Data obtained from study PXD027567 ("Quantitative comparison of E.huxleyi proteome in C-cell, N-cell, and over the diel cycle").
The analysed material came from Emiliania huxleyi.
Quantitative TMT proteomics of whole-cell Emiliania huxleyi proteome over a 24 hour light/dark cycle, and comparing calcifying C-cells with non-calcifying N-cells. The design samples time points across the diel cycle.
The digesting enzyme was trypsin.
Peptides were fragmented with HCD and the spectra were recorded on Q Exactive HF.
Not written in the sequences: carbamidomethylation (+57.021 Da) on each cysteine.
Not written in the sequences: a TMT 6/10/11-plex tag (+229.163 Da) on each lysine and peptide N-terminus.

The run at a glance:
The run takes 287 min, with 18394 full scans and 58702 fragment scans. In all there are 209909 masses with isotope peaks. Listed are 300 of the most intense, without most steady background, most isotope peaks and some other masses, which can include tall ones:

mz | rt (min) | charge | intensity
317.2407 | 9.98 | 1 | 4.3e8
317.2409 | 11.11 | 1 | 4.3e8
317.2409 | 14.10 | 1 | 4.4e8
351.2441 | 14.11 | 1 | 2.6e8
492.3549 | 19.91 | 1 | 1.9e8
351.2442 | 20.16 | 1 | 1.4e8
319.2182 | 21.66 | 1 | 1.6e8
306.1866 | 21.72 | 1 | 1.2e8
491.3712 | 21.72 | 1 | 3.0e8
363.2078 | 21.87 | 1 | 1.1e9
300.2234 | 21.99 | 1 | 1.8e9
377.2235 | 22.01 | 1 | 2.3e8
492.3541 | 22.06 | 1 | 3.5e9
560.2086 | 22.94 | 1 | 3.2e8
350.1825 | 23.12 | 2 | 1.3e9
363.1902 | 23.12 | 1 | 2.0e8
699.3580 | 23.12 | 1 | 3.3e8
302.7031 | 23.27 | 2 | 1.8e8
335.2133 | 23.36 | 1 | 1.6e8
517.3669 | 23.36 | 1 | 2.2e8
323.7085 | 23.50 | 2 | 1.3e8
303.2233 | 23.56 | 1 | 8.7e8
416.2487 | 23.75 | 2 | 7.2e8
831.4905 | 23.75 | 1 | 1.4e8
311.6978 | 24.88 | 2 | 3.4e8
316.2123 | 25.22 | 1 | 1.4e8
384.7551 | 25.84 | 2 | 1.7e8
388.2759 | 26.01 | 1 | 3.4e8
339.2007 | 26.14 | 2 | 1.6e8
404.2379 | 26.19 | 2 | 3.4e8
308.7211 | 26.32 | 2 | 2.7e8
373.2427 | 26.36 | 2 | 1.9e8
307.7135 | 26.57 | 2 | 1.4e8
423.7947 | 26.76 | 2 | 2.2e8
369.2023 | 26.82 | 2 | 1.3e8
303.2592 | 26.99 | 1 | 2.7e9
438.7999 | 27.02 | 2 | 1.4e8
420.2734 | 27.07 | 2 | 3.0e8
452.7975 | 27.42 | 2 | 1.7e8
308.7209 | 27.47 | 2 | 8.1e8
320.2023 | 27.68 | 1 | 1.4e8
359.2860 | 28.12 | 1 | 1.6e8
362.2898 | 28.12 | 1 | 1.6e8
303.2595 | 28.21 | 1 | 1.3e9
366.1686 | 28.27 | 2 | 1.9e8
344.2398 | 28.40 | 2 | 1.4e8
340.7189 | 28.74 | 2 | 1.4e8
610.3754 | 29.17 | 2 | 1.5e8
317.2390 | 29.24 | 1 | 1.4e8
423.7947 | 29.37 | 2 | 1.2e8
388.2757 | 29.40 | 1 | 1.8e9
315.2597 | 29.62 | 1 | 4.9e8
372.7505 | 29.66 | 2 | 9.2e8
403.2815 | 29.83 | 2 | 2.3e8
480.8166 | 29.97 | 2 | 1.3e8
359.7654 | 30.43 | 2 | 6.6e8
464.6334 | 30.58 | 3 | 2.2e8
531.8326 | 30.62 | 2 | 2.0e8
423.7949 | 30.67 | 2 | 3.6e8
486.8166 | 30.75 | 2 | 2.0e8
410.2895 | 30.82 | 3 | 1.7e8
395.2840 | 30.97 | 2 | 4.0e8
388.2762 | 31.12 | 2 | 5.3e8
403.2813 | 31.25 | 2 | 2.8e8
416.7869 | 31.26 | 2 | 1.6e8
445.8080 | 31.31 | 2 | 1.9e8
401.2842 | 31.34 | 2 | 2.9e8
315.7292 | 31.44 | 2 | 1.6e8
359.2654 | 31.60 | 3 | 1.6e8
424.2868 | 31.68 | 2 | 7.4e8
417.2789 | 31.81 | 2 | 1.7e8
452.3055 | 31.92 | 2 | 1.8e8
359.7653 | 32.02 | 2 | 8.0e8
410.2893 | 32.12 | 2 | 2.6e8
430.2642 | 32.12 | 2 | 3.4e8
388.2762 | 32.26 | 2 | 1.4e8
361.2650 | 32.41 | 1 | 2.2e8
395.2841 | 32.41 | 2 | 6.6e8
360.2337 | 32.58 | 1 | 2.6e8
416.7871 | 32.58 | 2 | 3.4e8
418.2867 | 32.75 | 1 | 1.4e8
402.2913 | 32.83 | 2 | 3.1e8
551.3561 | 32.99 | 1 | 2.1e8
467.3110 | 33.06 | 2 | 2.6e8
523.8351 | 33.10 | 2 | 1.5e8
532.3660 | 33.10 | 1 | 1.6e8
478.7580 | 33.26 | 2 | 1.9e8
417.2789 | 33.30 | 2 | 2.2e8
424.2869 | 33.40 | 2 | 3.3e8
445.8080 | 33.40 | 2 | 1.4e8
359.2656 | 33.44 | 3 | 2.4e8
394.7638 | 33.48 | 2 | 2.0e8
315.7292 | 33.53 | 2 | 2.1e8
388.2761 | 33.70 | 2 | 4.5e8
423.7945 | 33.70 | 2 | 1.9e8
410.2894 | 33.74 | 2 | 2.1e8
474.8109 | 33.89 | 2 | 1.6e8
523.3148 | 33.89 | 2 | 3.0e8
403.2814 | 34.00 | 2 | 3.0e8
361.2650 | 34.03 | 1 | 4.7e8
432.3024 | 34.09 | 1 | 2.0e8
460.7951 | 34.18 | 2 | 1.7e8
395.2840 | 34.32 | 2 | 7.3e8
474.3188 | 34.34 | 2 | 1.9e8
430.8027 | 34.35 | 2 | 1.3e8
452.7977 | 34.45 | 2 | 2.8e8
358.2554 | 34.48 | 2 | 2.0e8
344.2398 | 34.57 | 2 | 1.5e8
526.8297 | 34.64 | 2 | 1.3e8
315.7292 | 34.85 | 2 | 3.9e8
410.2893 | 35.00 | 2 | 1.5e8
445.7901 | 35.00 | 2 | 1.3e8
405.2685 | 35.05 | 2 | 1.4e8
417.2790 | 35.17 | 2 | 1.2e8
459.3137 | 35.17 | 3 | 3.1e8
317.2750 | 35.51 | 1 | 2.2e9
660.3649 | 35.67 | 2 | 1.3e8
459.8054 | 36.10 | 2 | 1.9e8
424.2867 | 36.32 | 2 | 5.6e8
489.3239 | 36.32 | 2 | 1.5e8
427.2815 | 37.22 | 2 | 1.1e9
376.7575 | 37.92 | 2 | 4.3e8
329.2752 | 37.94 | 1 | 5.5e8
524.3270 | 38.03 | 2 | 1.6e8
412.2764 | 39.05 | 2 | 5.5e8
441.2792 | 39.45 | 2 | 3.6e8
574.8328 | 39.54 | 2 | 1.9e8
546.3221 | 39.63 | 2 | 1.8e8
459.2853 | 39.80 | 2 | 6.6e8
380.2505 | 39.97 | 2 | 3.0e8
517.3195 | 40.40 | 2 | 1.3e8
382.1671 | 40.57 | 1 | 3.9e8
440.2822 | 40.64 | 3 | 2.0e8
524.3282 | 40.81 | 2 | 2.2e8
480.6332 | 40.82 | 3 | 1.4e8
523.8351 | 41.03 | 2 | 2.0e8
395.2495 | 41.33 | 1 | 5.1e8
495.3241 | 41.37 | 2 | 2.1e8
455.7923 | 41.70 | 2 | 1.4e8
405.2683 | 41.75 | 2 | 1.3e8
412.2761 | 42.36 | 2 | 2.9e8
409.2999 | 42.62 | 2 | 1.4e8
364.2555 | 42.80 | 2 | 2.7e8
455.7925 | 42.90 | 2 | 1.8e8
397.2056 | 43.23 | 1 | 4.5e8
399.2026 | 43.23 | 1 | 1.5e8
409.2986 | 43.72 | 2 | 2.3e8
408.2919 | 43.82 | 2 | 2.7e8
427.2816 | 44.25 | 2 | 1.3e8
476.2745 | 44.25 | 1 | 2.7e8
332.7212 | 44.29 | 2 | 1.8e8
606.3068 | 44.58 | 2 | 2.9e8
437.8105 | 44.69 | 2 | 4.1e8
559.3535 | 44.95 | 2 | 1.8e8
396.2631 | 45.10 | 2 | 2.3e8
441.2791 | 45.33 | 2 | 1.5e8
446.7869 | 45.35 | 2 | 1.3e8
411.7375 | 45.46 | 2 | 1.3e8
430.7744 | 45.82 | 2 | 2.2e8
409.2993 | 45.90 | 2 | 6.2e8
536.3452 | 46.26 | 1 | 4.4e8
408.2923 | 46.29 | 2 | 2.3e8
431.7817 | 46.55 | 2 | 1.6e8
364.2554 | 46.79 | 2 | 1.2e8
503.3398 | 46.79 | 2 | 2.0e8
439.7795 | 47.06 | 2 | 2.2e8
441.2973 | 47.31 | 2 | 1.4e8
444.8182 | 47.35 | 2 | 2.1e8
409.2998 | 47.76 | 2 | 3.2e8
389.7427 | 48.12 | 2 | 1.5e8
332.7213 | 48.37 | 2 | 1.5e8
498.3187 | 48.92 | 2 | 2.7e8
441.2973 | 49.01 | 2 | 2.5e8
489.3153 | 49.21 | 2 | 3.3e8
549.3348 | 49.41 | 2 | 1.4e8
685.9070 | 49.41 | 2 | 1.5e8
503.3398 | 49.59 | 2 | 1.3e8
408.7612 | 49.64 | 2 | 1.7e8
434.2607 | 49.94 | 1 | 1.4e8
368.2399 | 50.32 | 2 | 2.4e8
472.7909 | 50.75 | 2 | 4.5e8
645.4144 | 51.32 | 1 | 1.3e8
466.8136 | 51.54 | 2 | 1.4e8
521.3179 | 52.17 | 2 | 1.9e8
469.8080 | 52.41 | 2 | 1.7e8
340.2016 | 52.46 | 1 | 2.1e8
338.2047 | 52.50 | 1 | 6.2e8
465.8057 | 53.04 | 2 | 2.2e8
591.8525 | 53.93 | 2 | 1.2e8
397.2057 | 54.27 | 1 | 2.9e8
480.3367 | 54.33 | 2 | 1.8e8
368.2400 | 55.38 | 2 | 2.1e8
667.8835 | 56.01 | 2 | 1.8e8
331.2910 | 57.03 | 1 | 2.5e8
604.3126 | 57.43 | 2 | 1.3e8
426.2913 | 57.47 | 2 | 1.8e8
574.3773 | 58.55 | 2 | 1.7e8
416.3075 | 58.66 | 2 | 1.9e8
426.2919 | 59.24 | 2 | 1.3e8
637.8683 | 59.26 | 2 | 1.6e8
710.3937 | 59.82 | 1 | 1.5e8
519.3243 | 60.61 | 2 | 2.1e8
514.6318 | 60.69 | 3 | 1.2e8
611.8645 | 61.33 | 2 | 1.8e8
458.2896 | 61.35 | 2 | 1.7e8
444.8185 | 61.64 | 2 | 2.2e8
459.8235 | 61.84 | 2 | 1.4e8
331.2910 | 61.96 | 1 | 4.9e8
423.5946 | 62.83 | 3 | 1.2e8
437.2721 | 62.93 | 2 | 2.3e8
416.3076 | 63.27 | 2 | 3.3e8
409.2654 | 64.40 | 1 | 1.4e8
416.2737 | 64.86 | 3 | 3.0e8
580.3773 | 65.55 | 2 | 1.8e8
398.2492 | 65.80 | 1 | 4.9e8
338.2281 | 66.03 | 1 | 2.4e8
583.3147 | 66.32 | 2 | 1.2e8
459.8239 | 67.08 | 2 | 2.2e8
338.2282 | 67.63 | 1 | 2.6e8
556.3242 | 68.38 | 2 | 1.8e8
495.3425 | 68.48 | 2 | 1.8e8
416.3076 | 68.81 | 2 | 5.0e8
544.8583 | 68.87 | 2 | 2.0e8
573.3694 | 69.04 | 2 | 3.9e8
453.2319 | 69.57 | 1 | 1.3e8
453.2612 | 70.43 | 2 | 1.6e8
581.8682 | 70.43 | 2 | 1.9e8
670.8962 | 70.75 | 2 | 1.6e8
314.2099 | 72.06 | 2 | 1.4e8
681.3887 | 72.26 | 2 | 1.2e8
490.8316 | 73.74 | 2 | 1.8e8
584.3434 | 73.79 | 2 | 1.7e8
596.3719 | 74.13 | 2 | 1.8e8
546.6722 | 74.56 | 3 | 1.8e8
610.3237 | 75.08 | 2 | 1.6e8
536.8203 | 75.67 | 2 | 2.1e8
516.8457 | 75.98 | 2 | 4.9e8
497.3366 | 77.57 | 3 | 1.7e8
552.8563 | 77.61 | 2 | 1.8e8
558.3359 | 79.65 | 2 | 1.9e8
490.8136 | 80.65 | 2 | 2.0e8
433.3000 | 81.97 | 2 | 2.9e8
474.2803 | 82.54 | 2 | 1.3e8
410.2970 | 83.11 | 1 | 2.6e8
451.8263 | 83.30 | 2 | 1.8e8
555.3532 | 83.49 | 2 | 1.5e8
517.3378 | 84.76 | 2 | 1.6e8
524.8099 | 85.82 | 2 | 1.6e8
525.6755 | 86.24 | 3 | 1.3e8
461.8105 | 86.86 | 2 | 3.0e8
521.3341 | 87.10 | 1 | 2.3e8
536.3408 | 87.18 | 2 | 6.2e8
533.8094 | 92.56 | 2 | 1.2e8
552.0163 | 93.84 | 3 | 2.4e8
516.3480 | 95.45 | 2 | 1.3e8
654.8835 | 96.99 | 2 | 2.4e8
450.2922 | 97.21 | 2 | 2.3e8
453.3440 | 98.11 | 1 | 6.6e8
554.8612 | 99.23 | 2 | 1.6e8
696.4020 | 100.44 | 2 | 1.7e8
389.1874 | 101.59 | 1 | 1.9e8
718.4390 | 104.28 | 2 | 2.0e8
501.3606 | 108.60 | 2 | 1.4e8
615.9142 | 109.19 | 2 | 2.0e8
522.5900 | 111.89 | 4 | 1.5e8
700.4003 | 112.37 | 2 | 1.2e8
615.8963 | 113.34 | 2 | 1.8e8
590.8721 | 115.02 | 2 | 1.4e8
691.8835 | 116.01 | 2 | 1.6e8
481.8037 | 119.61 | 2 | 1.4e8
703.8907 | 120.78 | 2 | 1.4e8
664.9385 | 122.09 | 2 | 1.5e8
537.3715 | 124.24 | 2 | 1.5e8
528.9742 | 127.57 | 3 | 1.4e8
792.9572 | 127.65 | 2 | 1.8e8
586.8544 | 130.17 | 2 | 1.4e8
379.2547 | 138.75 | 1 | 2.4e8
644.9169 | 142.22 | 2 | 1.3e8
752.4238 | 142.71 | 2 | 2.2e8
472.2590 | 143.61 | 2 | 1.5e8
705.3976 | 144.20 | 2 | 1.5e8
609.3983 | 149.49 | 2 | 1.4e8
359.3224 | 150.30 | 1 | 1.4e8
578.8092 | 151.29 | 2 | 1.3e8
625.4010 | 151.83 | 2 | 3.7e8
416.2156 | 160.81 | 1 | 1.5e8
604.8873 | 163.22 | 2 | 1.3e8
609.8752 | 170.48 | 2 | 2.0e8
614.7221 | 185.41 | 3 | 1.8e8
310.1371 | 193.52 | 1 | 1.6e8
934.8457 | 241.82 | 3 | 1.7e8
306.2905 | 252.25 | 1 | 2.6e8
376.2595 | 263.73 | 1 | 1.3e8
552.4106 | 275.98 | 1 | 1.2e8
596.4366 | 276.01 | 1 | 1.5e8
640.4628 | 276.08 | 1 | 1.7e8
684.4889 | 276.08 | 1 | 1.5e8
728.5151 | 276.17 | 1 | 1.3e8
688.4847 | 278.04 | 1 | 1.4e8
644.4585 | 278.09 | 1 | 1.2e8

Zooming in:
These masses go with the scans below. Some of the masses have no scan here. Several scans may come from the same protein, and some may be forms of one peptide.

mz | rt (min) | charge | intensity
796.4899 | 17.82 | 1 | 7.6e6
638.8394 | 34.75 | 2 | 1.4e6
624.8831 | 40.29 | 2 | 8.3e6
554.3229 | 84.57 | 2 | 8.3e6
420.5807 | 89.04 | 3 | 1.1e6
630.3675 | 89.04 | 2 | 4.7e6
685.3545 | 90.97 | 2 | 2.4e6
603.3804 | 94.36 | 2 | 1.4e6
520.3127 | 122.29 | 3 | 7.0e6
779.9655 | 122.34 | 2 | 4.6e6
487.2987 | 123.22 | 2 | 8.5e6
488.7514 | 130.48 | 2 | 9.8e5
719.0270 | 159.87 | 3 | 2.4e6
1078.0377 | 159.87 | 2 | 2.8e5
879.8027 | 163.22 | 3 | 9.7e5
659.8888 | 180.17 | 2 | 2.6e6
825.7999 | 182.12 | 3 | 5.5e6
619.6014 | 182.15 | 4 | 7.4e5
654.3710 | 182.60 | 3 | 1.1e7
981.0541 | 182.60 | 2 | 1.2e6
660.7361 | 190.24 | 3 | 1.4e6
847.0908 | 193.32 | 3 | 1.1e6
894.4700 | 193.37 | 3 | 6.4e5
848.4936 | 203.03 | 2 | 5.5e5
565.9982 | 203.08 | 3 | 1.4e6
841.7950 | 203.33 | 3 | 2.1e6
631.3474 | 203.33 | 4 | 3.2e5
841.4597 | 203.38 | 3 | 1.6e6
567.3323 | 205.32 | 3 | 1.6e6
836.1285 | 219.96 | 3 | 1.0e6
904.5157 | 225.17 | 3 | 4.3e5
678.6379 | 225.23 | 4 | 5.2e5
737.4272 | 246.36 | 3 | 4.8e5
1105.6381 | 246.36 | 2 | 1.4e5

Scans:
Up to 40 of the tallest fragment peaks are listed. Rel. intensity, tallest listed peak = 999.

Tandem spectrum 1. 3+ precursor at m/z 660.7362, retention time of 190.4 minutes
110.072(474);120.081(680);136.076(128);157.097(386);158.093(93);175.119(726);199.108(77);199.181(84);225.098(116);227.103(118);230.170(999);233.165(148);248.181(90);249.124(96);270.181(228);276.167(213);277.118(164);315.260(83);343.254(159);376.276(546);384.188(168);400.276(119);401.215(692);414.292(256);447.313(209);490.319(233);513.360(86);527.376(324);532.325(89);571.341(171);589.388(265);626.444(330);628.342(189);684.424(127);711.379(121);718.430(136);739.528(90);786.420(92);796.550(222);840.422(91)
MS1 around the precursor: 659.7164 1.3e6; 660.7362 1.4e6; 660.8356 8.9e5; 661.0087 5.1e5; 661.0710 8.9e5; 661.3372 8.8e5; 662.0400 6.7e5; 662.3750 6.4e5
Best match: LALVLGLESHEVNK [99%]
Fragment matches: 110.072 is imm(H), 230.170 is intact tag, 270.181 is internal-VLG, 315.260 is a1, 343.254 is b1, 376.276 is y1, 414.292 is b2, 490.319 is y2, 527.376 is b3, 589.388 is y3, 626.444 is b4, 718.430 is y4, 739.528 is b5, 796.550 is b6

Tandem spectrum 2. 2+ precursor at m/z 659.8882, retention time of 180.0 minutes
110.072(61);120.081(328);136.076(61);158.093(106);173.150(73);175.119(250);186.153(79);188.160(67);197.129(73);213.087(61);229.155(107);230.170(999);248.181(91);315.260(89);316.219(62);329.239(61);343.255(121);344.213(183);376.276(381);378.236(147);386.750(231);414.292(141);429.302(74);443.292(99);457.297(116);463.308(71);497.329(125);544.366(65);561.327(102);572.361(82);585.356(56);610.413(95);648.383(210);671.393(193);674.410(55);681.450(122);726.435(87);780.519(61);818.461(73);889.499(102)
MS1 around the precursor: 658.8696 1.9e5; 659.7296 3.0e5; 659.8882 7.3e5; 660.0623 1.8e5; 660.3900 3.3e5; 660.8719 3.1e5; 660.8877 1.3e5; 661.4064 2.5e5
Best match: NLVDFALAAR [99%]
Fragment matches: 120.081 is imm(F), 158.093 is y1-NH3, 175.119 is y1, 230.170 is intact tag, 316.219 is a1, 344.213 is b1, 429.302 is a2, 457.297 is b2, 648.383 is y6, 671.393 is b4, 818.461 is b5, 889.499 is b6

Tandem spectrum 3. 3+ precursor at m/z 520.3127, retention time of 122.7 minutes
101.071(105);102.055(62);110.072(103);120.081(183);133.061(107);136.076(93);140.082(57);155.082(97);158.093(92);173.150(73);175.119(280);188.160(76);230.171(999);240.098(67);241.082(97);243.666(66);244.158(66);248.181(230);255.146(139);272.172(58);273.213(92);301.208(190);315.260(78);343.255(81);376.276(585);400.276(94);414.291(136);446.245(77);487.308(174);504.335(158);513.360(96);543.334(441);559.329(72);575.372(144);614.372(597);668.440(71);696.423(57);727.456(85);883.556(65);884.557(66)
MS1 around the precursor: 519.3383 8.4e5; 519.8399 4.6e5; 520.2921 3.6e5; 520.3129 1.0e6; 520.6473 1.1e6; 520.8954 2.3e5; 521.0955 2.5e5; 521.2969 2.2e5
Best match: ALEALQEAQK [99%]
Fragment matches: 101.071 is imm(Q), 102.055 is imm(E), 230.171 is intact tag, 244.158 is y2-NH3++, 273.213 is a1, 301.208 is b1, 376.276 is y1, 414.291 is b2, 487.308 is y2-NH3, 504.335 is y2, 543.334 is b3, 575.372 is y3, 614.372 is b4, 727.456 is b5

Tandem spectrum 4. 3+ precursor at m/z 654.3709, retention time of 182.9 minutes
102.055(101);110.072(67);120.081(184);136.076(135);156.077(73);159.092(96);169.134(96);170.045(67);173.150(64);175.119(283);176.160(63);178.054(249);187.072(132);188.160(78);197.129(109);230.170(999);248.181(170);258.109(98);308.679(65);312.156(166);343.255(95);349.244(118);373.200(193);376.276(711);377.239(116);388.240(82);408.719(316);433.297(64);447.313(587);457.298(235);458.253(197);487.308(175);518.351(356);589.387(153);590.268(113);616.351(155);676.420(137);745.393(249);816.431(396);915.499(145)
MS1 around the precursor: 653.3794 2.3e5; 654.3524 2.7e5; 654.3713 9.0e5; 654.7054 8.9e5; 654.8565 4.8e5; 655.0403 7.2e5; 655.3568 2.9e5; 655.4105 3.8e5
Best match: SAVEEAVAGELSAAAK [99%]
Fragment matches: 102.055 is imm(E), 230.170 is intact tag, 258.109 is internal-AGE, 376.276 is y1, 388.240 is b2, 447.313 is y2, 487.308 is b3, 518.351 is y3, 589.387 is y4, 616.351 is b4, 676.420 is y5, 745.393 is b5, 816.431 is b6, 915.499 is b7

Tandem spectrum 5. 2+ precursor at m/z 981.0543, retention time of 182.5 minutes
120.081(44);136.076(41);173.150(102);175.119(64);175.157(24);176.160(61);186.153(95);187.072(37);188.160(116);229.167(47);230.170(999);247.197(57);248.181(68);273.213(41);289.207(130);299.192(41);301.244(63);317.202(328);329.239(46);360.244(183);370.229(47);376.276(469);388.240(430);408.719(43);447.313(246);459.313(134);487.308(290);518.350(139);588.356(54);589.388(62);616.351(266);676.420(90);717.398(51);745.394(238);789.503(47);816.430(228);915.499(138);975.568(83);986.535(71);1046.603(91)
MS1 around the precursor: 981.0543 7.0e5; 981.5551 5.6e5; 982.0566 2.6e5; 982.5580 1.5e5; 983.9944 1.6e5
Same neutral mass as scan 4, at another charge and at about the same time. Recurring here: that scan's b5, b6, b7, y1, y2, y3, y4 and y5.
Best match: SAVEEAVAGELSAAAK [99%]
Fragment matches: 187.072 is internal-GE, 230.170 is intact tag, 289.207 is a1, 317.202 is b1, 360.244 is a2, 370.229 is b2-H2O, 376.276 is y1, 388.240 is b2, 447.313 is y2, 459.313 is a3, 487.308 is b3, 518.350 is y3, 588.356 is a4, 589.388 is y4, 616.351 is b4, 676.420 is y5, 717.398 is a5, 745.394 is b5, 789.503 is y6, 816.430 is b6, 915.499 is b7, 975.568 is y8, 986.535 is b8, 1046.603 is y9

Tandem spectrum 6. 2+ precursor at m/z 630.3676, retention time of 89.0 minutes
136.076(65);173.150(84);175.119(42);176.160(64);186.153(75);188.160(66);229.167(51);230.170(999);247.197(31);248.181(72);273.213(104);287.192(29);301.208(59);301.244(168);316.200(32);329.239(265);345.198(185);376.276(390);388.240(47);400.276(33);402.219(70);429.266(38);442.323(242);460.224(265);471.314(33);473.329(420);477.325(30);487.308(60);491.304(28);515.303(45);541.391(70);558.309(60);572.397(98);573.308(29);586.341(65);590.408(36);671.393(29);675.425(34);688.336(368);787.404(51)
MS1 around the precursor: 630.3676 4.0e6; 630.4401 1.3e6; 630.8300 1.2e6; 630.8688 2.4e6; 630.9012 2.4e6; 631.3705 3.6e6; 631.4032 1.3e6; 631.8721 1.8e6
Best match: DDLDVPK [99%]
Fragment matches: 230.170 is intact tag, 345.198 is b1, 376.276 is y1, 460.224 is b2, 473.329 is y2, 572.397 is y3, 573.308 is b3, 688.336 is b4, 787.404 is b5

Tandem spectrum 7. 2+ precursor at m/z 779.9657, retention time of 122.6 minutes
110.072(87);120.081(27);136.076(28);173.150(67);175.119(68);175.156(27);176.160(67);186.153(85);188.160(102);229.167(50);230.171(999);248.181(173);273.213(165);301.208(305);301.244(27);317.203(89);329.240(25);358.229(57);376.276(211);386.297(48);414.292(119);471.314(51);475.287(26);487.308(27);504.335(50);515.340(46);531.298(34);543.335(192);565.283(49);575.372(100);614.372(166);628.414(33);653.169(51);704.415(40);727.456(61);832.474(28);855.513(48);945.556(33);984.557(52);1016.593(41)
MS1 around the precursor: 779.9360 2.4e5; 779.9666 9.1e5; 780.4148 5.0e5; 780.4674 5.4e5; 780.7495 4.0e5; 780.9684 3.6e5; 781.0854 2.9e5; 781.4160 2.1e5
The same neutral mass as scan 3, at another charge and at about the same time. Shared peaks include scan 3's b1, b2, b3, b4, b5, y1, y2 and y3.
Best match: ALEALQEAQK [99%]
Fragment matches: 230.171 is intact tag, 273.213 is a1, 301.208 is b1, 376.276 is y1, 386.297 is a2, 414.292 is b2, 487.308 is y2-NH3, 504.335 is y2, 515.340 is a3, 543.335 is b3, 575.372 is y3, 614.372 is b4, 704.415 is y4, 727.456 is b5, 832.474 is y5, 855.513 is b6, 945.556 is y6, 984.557 is b7, 1016.593 is y7

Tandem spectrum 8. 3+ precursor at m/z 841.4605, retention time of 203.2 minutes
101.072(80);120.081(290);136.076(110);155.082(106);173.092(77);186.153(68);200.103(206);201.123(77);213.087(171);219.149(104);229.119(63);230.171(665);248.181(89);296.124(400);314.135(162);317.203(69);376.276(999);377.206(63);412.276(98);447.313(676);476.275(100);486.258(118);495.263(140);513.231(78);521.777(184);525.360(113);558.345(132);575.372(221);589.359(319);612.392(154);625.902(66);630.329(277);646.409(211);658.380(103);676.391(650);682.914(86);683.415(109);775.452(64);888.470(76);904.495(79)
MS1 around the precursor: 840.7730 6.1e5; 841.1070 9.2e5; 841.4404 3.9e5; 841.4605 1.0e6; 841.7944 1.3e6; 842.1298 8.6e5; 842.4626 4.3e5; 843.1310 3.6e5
Best match: M(+15.99)VLSPDTAQALFVEEAQAK [99%]
Fragment matches: 101.072 is imm(Q), 120.081 is imm(F), 155.082 is internal-TA-H2O, 173.092 is internal-TA, 200.103 is internal-AQ, 201.123 is internal-LS, 213.087 is internal-PD, 229.119 is internal-VE, 230.171 is intact tag, 296.124 is internal-PDT-H2O, 314.135 is internal-PDT, 376.276 is y1, 377.206 is b1, 412.276 is b2-CH4SO, 447.313 is y2, 476.275 is b2, 513.231 is internal-PDTAQ, 525.360 is b3-CH4SO, 558.345 is y3-NH3, 575.372 is y3, 589.359 is b3, 612.392 is b4-CH4SO, 646.409 is y4, 658.380 is b4-H2O, 676.391 is b4, 775.452 is y5, 888.470 is b6, 904.495 is y6

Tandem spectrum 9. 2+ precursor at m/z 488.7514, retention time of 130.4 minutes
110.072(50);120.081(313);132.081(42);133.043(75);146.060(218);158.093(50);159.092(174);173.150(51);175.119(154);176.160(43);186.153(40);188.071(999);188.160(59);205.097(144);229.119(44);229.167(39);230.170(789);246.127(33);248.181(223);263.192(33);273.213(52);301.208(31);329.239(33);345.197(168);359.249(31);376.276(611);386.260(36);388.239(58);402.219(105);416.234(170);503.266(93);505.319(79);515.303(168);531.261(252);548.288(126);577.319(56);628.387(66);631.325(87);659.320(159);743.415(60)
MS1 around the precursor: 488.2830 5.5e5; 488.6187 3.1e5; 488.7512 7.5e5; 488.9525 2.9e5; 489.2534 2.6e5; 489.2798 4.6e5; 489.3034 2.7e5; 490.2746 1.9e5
Best match: no reliable match

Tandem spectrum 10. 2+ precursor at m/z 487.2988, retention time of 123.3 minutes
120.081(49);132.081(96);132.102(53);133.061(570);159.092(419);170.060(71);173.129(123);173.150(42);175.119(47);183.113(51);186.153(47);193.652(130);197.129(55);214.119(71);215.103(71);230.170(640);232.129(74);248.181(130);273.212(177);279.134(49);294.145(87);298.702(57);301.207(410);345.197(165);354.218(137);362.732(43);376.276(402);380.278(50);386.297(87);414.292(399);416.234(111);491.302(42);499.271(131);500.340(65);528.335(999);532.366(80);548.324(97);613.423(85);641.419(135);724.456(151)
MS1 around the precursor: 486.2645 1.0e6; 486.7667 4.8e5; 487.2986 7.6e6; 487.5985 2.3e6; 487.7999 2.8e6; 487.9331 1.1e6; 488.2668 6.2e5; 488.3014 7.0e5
Best match: no confident match

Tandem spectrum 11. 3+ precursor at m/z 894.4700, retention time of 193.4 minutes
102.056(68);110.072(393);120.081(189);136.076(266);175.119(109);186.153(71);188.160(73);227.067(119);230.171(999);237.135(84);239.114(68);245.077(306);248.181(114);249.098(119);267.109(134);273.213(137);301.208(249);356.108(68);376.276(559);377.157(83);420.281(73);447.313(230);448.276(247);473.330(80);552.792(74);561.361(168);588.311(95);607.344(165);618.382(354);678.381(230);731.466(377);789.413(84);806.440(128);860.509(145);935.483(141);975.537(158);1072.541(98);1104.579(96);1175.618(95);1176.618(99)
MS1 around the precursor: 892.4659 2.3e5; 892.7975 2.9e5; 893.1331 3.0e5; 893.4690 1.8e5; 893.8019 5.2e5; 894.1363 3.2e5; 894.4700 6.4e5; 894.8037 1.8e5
Best match: AFLGIEDEAVYAVHEQACAK with an M+2 precursor [99%]
Fragment matches: 102.056 is imm(E), 110.072 is imm(H), 120.081 is imm(F), 136.076 is imm(Y), 227.067 is internal-ED-H2O, 230.171 is intact tag, 237.135 is internal-VH, 239.114 is internal-HE-CO, 245.077 is internal-ED, 249.098 is internal-HE-H2O, 267.109 is internal-HE, 273.213 is a1, 301.208 is b1, 376.276 is y1, 420.281 is a2, 447.313 is y2, 448.276 is b2, 561.361 is b3, 607.344 is y3, 618.382 is b4, 678.381 is y4, 731.466 is b5, 789.413 is y5-NH3, 806.440 is y5, 860.509 is b6, 935.483 is y6, 975.537 is b7, 1072.541 is y7, 1104.579 is b8, 1175.618 is b9, 1176.618 is b9 isotope

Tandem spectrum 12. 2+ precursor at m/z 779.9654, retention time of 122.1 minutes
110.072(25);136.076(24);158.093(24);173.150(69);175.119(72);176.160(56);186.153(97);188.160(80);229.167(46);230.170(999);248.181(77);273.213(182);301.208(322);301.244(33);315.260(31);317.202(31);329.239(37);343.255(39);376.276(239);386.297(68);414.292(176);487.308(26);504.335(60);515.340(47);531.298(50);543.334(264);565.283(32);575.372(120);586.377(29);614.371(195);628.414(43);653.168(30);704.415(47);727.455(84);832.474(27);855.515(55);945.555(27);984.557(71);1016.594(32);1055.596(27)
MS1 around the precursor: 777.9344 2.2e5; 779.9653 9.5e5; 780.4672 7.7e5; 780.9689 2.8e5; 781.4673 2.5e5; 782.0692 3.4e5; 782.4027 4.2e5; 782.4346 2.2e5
Same neutral mass as scan 3, at another charge. The peaks in common include that scan's b1, b2, b3, b4, b5, y1, y2 and y3.
Best match: ALEALQEAQK [99%]
Fragment matches: 230.170 is intact tag, 273.213 is a1, 301.208 is b1, 376.276 is y1, 386.297 is a2, 414.292 is b2, 487.308 is y2-NH3, 504.335 is y2, 515.340 is a3, 543.334 is b3, 575.372 is y3, 586.377 is a4, 614.371 is b4, 704.415 is y4, 727.455 is b5, 832.474 is y5, 855.515 is b6, 945.555 is y6, 984.557 is b7, 1016.594 is y7, 1055.596 is b8

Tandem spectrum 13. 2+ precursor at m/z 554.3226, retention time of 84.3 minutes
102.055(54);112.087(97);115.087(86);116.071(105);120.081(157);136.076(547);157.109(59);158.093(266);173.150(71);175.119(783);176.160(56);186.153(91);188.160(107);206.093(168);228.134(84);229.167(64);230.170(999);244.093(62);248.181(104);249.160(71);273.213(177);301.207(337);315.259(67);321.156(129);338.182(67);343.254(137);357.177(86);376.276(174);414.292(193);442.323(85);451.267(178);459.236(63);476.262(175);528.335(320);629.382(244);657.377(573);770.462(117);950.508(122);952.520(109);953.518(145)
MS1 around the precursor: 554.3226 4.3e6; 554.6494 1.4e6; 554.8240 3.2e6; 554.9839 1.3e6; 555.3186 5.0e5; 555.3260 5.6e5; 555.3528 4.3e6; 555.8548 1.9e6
Best match: ALNELYR [99%]
Fragment matches: 102.055 is imm(E), 112.087 is imm(R-NH3), 136.076 is imm(Y), 157.109 is y1-H2O, 158.093 is y1-NH3, 175.119 is y1, 228.134 is internal-LN, 230.170 is intact tag, 244.093 is internal-NE, 273.213 is a1, 301.207 is b1, 321.156 is y2-NH3, 338.182 is y2, 357.177 is internal-LNE, 414.292 is b2, 451.267 is y3, 528.335 is b3, 629.382 is a4, 657.377 is b4, 770.462 is b5

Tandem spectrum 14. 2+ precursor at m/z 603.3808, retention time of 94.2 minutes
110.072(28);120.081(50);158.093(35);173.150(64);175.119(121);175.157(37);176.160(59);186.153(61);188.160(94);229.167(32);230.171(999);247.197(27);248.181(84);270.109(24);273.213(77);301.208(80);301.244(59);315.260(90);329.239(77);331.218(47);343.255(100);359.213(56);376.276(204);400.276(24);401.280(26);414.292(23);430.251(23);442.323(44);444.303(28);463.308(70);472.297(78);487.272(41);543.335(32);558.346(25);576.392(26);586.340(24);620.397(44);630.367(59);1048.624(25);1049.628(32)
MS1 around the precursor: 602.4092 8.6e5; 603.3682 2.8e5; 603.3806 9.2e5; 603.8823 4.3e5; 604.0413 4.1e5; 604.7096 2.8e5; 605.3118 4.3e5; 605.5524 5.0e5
Best match: LEASLSK [95%]
Fragment matches: 230.171 is intact tag, 315.260 is a1, 343.255 is b1, 376.276 is y1, 444.303 is a2, 463.308 is y2, 472.297 is b2, 543.335 is b3, 576.392 is y3, 630.367 is b4

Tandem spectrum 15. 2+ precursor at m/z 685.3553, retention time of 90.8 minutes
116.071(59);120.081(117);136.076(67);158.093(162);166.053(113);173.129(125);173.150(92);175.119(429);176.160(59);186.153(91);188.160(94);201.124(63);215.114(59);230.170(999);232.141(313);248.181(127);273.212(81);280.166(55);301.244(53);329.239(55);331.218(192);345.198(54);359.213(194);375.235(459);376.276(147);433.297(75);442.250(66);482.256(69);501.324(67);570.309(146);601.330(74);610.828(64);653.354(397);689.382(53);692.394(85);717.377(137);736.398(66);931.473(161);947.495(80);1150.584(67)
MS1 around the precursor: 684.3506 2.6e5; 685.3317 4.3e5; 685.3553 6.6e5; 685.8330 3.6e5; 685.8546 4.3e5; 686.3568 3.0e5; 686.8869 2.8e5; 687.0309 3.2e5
Best match: EM(+15.99)QFVDSIR [55%]
Fragment matches: 120.081 is imm(F), 158.093 is y1-NH3, 175.119 is y1, 230.170 is intact tag, 331.218 is a1, 359.213 is b1, 375.235 is y3, 442.250 is b2-CH4SO, 570.309 is b3-CH4SO, 653.354 is precursor-CH4SO++, 717.377 is b4-CH4SO, 736.398 is y6, 931.473 is b6-CH4SO, 947.495 is y8-CH4SO

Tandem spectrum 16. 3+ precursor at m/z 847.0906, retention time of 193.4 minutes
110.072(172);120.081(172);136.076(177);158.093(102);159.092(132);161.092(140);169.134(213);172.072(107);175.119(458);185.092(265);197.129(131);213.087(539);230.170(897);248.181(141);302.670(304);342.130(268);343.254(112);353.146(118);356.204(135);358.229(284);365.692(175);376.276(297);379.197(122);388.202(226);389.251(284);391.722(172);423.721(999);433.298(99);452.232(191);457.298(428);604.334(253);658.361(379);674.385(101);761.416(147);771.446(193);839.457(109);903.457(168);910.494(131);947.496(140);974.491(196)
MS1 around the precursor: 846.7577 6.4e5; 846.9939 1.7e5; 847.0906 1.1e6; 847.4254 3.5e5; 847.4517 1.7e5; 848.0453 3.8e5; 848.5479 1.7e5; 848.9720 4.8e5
Best match: QVM(+15.99)GNAGAIPDEYWSGLDTLR with an M+1 precursor [99%]
Fragment matches: 136.076 is imm(Y), 158.093 is y1-NH3, 159.092 is imm(W), 175.119 is y1, 230.170 is intact tag, 342.130 is internal-PDE, 358.229 is b1, 389.251 is y3, 457.298 is b2, 604.334 is b3, 674.385 is y6, 761.416 is y7, 839.457 is b7-CH4SO, 903.457 is b7, 910.494 is b8-CH4SO, 947.496 is y8, 974.491 is b8

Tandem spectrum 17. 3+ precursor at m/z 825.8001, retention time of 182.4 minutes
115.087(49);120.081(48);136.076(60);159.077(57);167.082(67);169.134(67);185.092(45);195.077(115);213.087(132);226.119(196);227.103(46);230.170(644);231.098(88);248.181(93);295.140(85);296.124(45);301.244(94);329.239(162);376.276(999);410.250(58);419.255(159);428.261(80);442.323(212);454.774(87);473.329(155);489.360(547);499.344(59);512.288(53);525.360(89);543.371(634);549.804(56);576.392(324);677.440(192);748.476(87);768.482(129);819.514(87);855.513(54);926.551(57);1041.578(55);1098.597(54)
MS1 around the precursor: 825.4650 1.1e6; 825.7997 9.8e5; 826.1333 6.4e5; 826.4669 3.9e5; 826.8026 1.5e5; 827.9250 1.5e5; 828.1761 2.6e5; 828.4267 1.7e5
Best match: VLTPQSADGVETEVAATSLK with an M+1 precursor [99%]
Fragment matches: 159.077 is internal-SA, 213.087 is internal-ET-H2O, 226.119 is internal-PQ, 230.170 is intact tag, 231.098 is internal-ET, 301.244 is a1, 329.239 is b1, 376.276 is y1, 442.323 is b2, 489.360 is y2, 525.360 is b3-H2O, 543.371 is b3, 576.392 is y3, 677.440 is y4, 748.476 is y5, 768.482 is b5, 819.514 is y6, 855.513 is b6, 926.551 is b7, 1041.578 is b8, 1098.597 is b9

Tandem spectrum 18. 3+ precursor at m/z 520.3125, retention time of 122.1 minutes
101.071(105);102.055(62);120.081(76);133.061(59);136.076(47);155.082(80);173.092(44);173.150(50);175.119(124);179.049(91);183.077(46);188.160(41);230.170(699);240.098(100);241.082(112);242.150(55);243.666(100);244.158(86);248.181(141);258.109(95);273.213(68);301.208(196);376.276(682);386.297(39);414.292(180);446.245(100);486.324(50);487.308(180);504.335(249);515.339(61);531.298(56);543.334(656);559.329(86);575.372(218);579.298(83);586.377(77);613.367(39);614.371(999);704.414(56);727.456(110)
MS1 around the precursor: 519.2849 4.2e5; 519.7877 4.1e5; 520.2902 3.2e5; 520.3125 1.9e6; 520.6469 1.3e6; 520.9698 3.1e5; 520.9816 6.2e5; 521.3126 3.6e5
Same neutral mass as scan 12, in a different charge state and at about the same time. The peaks in common include that scan's b2, b3, b4, b5, y1, y2, y3 and y4.
Best match: ALEALQEAQK [99%]
Fragment matches: 101.071 is imm(Q), 102.055 is imm(E), 230.170 is intact tag, 240.098 is internal-QE-H2O, 242.150 is internal-LQ, 244.158 is y2-NH3++, 258.109 is internal-QE, 273.213 is a1, 301.208 is b1, 376.276 is y1, 386.297 is a2, 414.292 is b2, 486.324 is y2-H2O, 487.308 is y2-NH3, 504.335 is y2, 515.339 is a3, 543.334 is b3, 575.372 is y3, 586.377 is a4, 614.371 is b4, 704.414 is y4, 727.456 is b5

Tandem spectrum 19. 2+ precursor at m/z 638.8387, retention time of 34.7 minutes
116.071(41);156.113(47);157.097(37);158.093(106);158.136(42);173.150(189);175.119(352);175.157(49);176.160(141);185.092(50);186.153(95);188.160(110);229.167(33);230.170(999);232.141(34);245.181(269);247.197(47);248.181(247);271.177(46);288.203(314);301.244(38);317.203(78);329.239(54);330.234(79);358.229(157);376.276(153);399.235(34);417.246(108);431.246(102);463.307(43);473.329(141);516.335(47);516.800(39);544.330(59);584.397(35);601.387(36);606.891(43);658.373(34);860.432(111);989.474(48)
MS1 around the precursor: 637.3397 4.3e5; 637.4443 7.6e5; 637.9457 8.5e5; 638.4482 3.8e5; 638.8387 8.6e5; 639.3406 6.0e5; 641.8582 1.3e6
Best match: SNLNSDEIR [95%]
Fragment matches: 158.093 is y1-NH3, 175.119 is y1, 230.170 is intact tag, 271.177 is y2-NH3, 288.203 is y2, 317.203 is b1, 399.235 is y3-H2O, 417.246 is y3, 431.246 is b2, 516.335 is a3, 544.330 is b3, 658.373 is b4, 860.432 is b6, 989.474 is b7

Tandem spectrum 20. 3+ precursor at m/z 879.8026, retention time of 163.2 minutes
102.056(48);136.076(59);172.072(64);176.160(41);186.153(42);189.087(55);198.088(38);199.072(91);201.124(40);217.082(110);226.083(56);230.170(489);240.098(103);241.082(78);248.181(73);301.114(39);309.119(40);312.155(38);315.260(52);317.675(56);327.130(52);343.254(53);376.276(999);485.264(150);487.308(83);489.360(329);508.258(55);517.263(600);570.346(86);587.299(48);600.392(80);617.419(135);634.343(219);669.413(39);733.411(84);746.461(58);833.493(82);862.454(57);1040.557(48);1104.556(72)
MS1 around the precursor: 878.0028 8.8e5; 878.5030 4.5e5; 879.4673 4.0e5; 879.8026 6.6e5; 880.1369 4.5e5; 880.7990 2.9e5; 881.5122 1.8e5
Best match: LSGM(+15.99)VENGAILSEEQSEQLK with an M+1 precursor [99%]
Fragment matches: 102.056 is imm(E), 172.072 is internal-NG, 189.087 is internal-SE-CO, 199.072 is internal-SE-H2O, 201.124 is internal-LS, 217.082 is internal-SE, 230.170 is intact tag, 301.114 is internal-ENG, 315.260 is a1, 343.254 is b1, 376.276 is y1, 487.308 is b3, 489.360 is y2, 570.346 is b4-CH4SO, 600.392 is y3-NH3, 617.419 is y3, 634.343 is b4, 669.413 is b5-CH4SO, 733.411 is b5, 746.461 is y4, 833.493 is y5, 862.454 is b6, 1040.557 is b9-CH4SO, 1104.556 is b9

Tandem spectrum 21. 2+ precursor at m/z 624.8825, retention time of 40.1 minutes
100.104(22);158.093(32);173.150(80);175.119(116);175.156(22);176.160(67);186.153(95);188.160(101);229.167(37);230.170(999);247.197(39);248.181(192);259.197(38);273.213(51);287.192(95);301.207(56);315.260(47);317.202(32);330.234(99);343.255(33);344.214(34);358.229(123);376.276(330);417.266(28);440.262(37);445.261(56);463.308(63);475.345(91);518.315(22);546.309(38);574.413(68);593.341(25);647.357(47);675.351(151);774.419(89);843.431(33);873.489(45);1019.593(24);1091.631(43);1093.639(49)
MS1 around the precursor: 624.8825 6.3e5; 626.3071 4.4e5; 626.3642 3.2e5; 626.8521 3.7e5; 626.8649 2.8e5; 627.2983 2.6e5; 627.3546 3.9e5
Best match: GASTEVVK [99%]
Fragment matches: 230.170 is intact tag, 259.197 is a1, 287.192 is b1, 330.234 is a2, 358.229 is b2, 376.276 is y1, 417.266 is a3, 445.261 is b3, 475.345 is y2, 518.315 is a4, 546.309 is b4, 574.413 is y3, 647.357 is a5, 675.351 is b5, 774.419 is b6, 873.489 is b7

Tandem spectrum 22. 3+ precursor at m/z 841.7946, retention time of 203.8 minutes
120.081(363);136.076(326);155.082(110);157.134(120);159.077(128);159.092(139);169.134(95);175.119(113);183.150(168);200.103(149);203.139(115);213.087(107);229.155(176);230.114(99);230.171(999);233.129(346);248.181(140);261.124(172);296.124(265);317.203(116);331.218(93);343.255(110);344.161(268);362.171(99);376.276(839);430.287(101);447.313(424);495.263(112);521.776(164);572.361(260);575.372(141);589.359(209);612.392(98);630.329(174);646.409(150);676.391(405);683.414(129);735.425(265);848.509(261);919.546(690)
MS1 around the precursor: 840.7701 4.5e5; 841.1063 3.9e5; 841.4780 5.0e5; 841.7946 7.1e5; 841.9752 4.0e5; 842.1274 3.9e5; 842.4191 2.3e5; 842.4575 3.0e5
Best match: M(+15.99)VLSPDTAQALFVEEAQAK with an M+1 precursor [90%]
Fragment matches: 120.081 is imm(F), 230.171 is intact tag, 376.276 is y1, 430.287 is y2-NH3, 447.313 is y2, 575.372 is y3, 589.359 is b3, 612.392 is b4-CH4SO, 646.409 is y4, 676.391 is b4

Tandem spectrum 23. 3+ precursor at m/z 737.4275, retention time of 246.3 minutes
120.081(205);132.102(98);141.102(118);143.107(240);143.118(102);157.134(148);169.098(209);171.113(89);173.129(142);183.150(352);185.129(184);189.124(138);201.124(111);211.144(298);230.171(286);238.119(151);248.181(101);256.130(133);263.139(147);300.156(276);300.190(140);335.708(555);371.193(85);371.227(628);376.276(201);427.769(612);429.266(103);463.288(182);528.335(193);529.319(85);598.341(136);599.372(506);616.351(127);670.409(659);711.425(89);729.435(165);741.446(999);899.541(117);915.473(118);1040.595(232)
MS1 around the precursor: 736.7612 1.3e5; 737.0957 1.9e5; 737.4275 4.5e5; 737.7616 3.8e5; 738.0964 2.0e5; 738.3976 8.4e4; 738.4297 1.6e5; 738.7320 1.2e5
Best match: QAVAAALADLALPASSAASIGL [90%]
Fragment matches: 132.102 is y1, 171.113 is y2-H2O, 189.124 is y2, 230.171 is intact tag, 238.119 is internal-PAS-H2O, 256.130 is internal-PAS, 300.156 is internal-LAD, 371.193 is internal-ALAD, 371.227 is y4-H2O, 429.266 is b2, 528.335 is b3, 599.372 is b4, 670.409 is b5, 741.446 is b6, 1040.595 is b9

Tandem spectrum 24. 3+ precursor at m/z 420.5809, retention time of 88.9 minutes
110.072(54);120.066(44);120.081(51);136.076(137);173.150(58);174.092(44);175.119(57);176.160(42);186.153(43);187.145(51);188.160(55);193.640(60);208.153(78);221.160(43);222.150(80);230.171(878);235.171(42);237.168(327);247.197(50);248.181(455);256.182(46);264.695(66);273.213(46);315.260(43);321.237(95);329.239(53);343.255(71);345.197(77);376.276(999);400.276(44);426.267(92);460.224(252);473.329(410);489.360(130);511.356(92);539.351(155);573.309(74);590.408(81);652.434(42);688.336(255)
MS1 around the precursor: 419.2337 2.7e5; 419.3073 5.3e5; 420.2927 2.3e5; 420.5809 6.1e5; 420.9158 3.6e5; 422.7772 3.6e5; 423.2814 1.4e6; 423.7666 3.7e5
Same neutral mass as scan 6, in a different charge state and at about the same time. Recurring here: scan 6's b1, b2, b3, b4, y1 and y2.
Best match: DDLDVPK [99%]
Fragment matches: 230.171 is intact tag, 237.168 is y2++, 345.197 is b1, 376.276 is y1, 460.224 is b2, 473.329 is y2, 573.309 is b3, 688.336 is b4

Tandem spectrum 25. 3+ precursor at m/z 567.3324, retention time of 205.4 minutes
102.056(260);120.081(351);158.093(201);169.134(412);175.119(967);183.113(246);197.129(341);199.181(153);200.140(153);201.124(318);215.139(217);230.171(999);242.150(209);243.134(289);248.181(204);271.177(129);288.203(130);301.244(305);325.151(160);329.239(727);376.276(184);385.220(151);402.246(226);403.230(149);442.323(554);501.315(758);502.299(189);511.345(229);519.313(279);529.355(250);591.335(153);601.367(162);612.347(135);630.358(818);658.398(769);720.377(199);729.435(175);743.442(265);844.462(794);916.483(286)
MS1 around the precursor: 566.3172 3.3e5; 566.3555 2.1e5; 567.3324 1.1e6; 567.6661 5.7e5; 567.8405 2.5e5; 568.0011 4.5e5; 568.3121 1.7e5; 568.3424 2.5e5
Best match: VLSEADLLEVNLR [99%]
Fragment matches: 102.056 is imm(E), 158.093 is y1-NH3, 175.119 is y1, 183.113 is internal-LS-H2O, 201.124 is internal-LS, 215.139 is internal-LE-CO, 230.171 is intact tag, 243.134 is internal-LE, 271.177 is y2-NH3, 288.203 is y2, 301.244 is a1, 329.239 is b1, 385.220 is y3-NH3, 402.246 is y3, 442.323 is b2, 501.315 is y4, 511.345 is b3-H2O, 529.355 is b3, 612.347 is y5-H2O, 630.358 is y5, 658.398 is b4, 729.435 is b5, 743.442 is y6, 844.462 is b6

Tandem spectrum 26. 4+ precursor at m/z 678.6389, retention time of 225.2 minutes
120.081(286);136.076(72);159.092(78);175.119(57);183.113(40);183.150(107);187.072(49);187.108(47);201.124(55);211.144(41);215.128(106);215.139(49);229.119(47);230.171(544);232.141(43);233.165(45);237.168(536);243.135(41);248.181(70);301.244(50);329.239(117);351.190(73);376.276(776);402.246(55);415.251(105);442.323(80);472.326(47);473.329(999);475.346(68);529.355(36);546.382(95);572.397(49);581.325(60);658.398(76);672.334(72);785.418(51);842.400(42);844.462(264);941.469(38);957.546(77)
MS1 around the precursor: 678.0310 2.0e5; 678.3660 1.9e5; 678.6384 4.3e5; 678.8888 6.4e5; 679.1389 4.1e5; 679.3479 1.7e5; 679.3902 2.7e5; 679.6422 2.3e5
Against scan 25, this peptide measures about 1011.55 Da heavier. The peaks in common include scan 25's b1, b2, b3, b4 and b6.
Best match: VLSEADLLEVNLRDDLDVPK [90%]
Fragment matches: 183.113 is internal-LS-H2O, 187.072 is internal-AD, 201.124 is internal-LS, 215.139 is internal-LE-CO, 229.119 is internal-DL, 230.171 is intact tag, 237.168 is y2++, 243.135 is internal-LE, 301.244 is a1, 329.239 is b1, 376.276 is y1, 442.323 is b2, 473.329 is y2, 529.355 is b3, 572.397 is y3, 658.398 is b4, 844.462 is b6, 957.546 is b7

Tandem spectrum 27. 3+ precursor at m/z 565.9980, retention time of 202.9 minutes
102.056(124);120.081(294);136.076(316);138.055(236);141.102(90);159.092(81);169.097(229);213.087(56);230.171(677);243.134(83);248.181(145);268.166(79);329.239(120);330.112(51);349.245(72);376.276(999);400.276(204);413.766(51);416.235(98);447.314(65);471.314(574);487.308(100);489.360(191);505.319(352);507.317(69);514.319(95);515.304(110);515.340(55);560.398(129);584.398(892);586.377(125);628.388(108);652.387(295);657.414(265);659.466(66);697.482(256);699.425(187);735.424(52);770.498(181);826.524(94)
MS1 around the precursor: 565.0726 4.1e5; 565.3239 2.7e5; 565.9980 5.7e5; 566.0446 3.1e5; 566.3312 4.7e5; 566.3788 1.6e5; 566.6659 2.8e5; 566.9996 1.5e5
Best match: VAALIEAM(+15.99)FEK [99%]
Fragment matches: 102.056 is imm(E), 120.081 is imm(F), 230.171 is intact tag, 243.134 is internal-IE, 329.239 is b1, 376.276 is y1, 400.276 is b2, 471.314 is b3, 487.308 is y2-H2O, 505.319 is y2, 584.398 is b4, 652.387 is y3, 697.482 is b5, 735.424 is y4-CH4SO, 826.524 is b6

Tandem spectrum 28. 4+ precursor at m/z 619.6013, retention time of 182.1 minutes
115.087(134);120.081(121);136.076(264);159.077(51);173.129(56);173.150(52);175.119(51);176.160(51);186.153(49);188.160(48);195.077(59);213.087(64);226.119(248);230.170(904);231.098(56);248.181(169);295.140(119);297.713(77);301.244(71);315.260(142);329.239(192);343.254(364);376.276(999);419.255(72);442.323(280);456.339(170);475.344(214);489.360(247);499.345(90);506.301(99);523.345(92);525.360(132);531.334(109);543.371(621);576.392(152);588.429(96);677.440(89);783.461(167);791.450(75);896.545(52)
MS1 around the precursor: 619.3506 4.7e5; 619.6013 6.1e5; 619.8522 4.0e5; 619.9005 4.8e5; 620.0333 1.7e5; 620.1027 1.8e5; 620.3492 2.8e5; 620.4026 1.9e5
Best match: VLTPQSADGVETEVAATSLK with an M+1 precursor [90%]
Fragment matches: 230.170 is intact tag, 301.244 is a1, 329.239 is b1, 376.276 is y1, 442.323 is b2, 489.360 is y2, 525.360 is b3-H2O, 543.371 is b3, 576.392 is y3, 677.440 is y4

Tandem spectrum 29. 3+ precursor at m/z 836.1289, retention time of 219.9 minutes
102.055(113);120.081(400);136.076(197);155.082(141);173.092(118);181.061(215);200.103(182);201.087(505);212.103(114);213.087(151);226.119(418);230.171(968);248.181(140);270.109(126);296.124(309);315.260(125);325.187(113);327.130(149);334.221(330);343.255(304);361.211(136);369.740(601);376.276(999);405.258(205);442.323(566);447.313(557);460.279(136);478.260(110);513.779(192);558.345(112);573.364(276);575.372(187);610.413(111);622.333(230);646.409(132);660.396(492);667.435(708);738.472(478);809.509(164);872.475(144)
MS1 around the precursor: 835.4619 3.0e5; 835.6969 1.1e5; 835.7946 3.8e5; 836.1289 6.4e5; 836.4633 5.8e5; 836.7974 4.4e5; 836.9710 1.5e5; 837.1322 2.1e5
Against scan 8, the neutral mass is about 15.99 Da lighter. Recurring here: that scan's y1, y2, y3 and y4. Shifted by that mass: scan 8's b1 to 361.211, b2 to 460.279, b3 to 573.364, b4 to 660.396, b6 to 872.475.
Best match: MVLSPDTAQALFVEEAQAK [99%]
Fragment matches: 102.055 is imm(E), 120.081 is imm(F), 230.171 is intact tag, 361.211 is b1, 376.276 is y1, 447.313 is y2, 460.279 is b2, 558.345 is y3-NH3, 573.364 is b3, 575.372 is y3, 646.409 is y4, 660.396 is b4, 872.475 is b6

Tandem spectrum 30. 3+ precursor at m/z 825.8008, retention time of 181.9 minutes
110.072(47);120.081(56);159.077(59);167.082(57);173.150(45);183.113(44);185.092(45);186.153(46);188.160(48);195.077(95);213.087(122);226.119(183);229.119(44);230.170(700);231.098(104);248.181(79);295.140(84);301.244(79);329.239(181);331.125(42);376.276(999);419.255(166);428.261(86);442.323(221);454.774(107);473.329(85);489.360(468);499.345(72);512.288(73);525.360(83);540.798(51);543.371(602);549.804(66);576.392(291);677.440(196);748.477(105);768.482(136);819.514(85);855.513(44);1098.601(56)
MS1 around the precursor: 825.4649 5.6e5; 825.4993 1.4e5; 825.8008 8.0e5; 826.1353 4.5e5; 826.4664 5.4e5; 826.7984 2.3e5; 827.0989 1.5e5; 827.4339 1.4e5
Best match: VLTPQSADGVETEVAATSLK with an M+1 precursor [99%]
Fragment matches: 159.077 is internal-SA, 213.087 is internal-ET-H2O, 226.119 is internal-PQ, 229.119 is internal-VE, 230.170 is intact tag, 231.098 is internal-ET, 301.244 is a1, 329.239 is b1, 331.125 is internal-SADG, 376.276 is y1, 442.323 is b2, 489.360 is y2, 525.360 is b3-H2O, 543.371 is b3, 576.392 is y3, 677.440 is y4, 748.477 is y5, 768.482 is b5, 819.514 is y6, 855.513 is b6, 1098.601 is b9

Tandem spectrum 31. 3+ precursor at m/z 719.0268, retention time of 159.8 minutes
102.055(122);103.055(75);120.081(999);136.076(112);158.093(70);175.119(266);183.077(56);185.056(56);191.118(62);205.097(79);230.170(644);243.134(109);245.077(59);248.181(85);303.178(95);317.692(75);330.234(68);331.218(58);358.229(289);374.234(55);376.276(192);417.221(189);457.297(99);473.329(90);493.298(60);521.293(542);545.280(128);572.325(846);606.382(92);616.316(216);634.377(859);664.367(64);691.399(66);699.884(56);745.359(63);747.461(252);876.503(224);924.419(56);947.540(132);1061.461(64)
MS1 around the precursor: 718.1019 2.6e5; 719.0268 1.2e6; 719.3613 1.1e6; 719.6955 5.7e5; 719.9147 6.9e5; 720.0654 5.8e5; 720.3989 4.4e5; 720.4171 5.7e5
Best match: QYLIEAFGGSDEAQNQR [99%]
Fragment matches: 102.055 is imm(E), 120.081 is imm(F), 136.076 is imm(Y), 158.093 is y1-NH3, 175.119 is y1, 205.097 is internal-FG, 230.170 is intact tag, 243.134 is internal-IE, 245.077 is internal-DE, 303.178 is y2, 330.234 is a1, 358.229 is b1, 417.221 is y3, 493.298 is a2, 521.293 is b2, 545.280 is y4, 606.382 is a3, 616.316 is y5, 634.377 is b3, 745.359 is y6, 747.461 is b4, 876.503 is b5, 947.540 is b6, 1061.461 is y10

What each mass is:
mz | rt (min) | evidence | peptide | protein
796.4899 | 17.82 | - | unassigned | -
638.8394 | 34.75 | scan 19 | SNLNSDEIR | Tic110
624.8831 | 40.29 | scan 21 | GASTEVVK | Tic110
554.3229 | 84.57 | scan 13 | ALNELYR | Tic110
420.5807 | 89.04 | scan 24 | DDLDVPK | Tic110
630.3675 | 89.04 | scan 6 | DDLDVPK | Tic110
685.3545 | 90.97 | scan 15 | EM(+15.99)QFVDSIR (uncertain) | Tic110, if the peptide is right
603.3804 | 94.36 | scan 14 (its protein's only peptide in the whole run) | LEASLSK | RecF/RecN/SMC N-terminal domain-containing protein (R1CXN6) (rests on one peptide)
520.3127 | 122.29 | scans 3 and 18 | ALEALQEAQK | Tic110
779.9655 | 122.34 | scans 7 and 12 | ALEALQEAQK | Tic110
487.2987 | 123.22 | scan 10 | unassigned | -
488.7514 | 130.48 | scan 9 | unassigned | -
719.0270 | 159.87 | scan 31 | QYLIEAFGGSDEAQNQR | Tic110
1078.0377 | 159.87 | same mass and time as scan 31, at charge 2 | QYLIEAFGGSDEAQNQR | Tic110
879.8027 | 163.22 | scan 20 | LSGM(+15.99)VENGAILSEEQSEQLK with an M+1 precursor | Tic110
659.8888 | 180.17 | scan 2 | NLVDFALAAR | Tic110
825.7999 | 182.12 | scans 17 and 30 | VLTPQSADGVETEVAATSLK with an M+1 precursor | Tic110
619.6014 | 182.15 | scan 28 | VLTPQSADGVETEVAATSLK with an M+1 precursor | Tic110
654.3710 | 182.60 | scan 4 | SAVEEAVAGELSAAAK | Tic110
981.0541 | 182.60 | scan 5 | SAVEEAVAGELSAAAK | Tic110
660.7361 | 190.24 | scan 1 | LALVLGLESHEVNK | Tic110
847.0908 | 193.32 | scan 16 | QVM(+15.99)GNAGAIPDEYWSGLDTLR with an M+1 precursor | Tic110
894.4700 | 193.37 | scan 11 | AFLGIEDEAVYAVHEQACAK with an M+2 precursor | Tic110
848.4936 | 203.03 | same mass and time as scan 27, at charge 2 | VAALIEAM(+15.99)FEK | Tic110
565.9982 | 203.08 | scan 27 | VAALIEAM(+15.99)FEK | Tic110
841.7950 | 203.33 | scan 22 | M(+15.99)VLSPDTAQALFVEEAQAK with an M+1 precursor | Tic110
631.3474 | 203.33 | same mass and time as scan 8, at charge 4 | M(+15.99)VLSPDTAQALFVEEAQAK | Tic110
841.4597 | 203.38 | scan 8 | M(+15.99)VLSPDTAQALFVEEAQAK | Tic110
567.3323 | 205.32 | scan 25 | VLSEADLLEVNLR | Tic110
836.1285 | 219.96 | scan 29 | MVLSPDTAQALFVEEAQAK | Tic110
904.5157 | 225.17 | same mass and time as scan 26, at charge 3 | VLSEADLLEVNLRDDLDVPK | Tic110
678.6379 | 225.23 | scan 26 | VLSEADLLEVNLRDDLDVPK | Tic110
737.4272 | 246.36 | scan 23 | QAVAAALADLALPASSAASIGL | Tic110
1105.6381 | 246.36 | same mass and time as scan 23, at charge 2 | QAVAAALADLALPASSAASIGL | Tic110

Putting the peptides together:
- Scans 1, 2, 3, 4, 5, 6, 7, 8, 11, 12, 13, 16, 17, 18, 19, 20, 21, 22, 23, 24, 25, 26, 27, 28, 29, 30 and 31: 18 peptides of Tic110 (Tic110, R1ELU4). These scans cover residues 549-586, 593-612, 616-635, 643-663, 666-684, 692-701, 724-753, 760-783, 791-804, 861-880, 882-901 and 969-976 of its 1064 residues. Scan 15 may belong here too.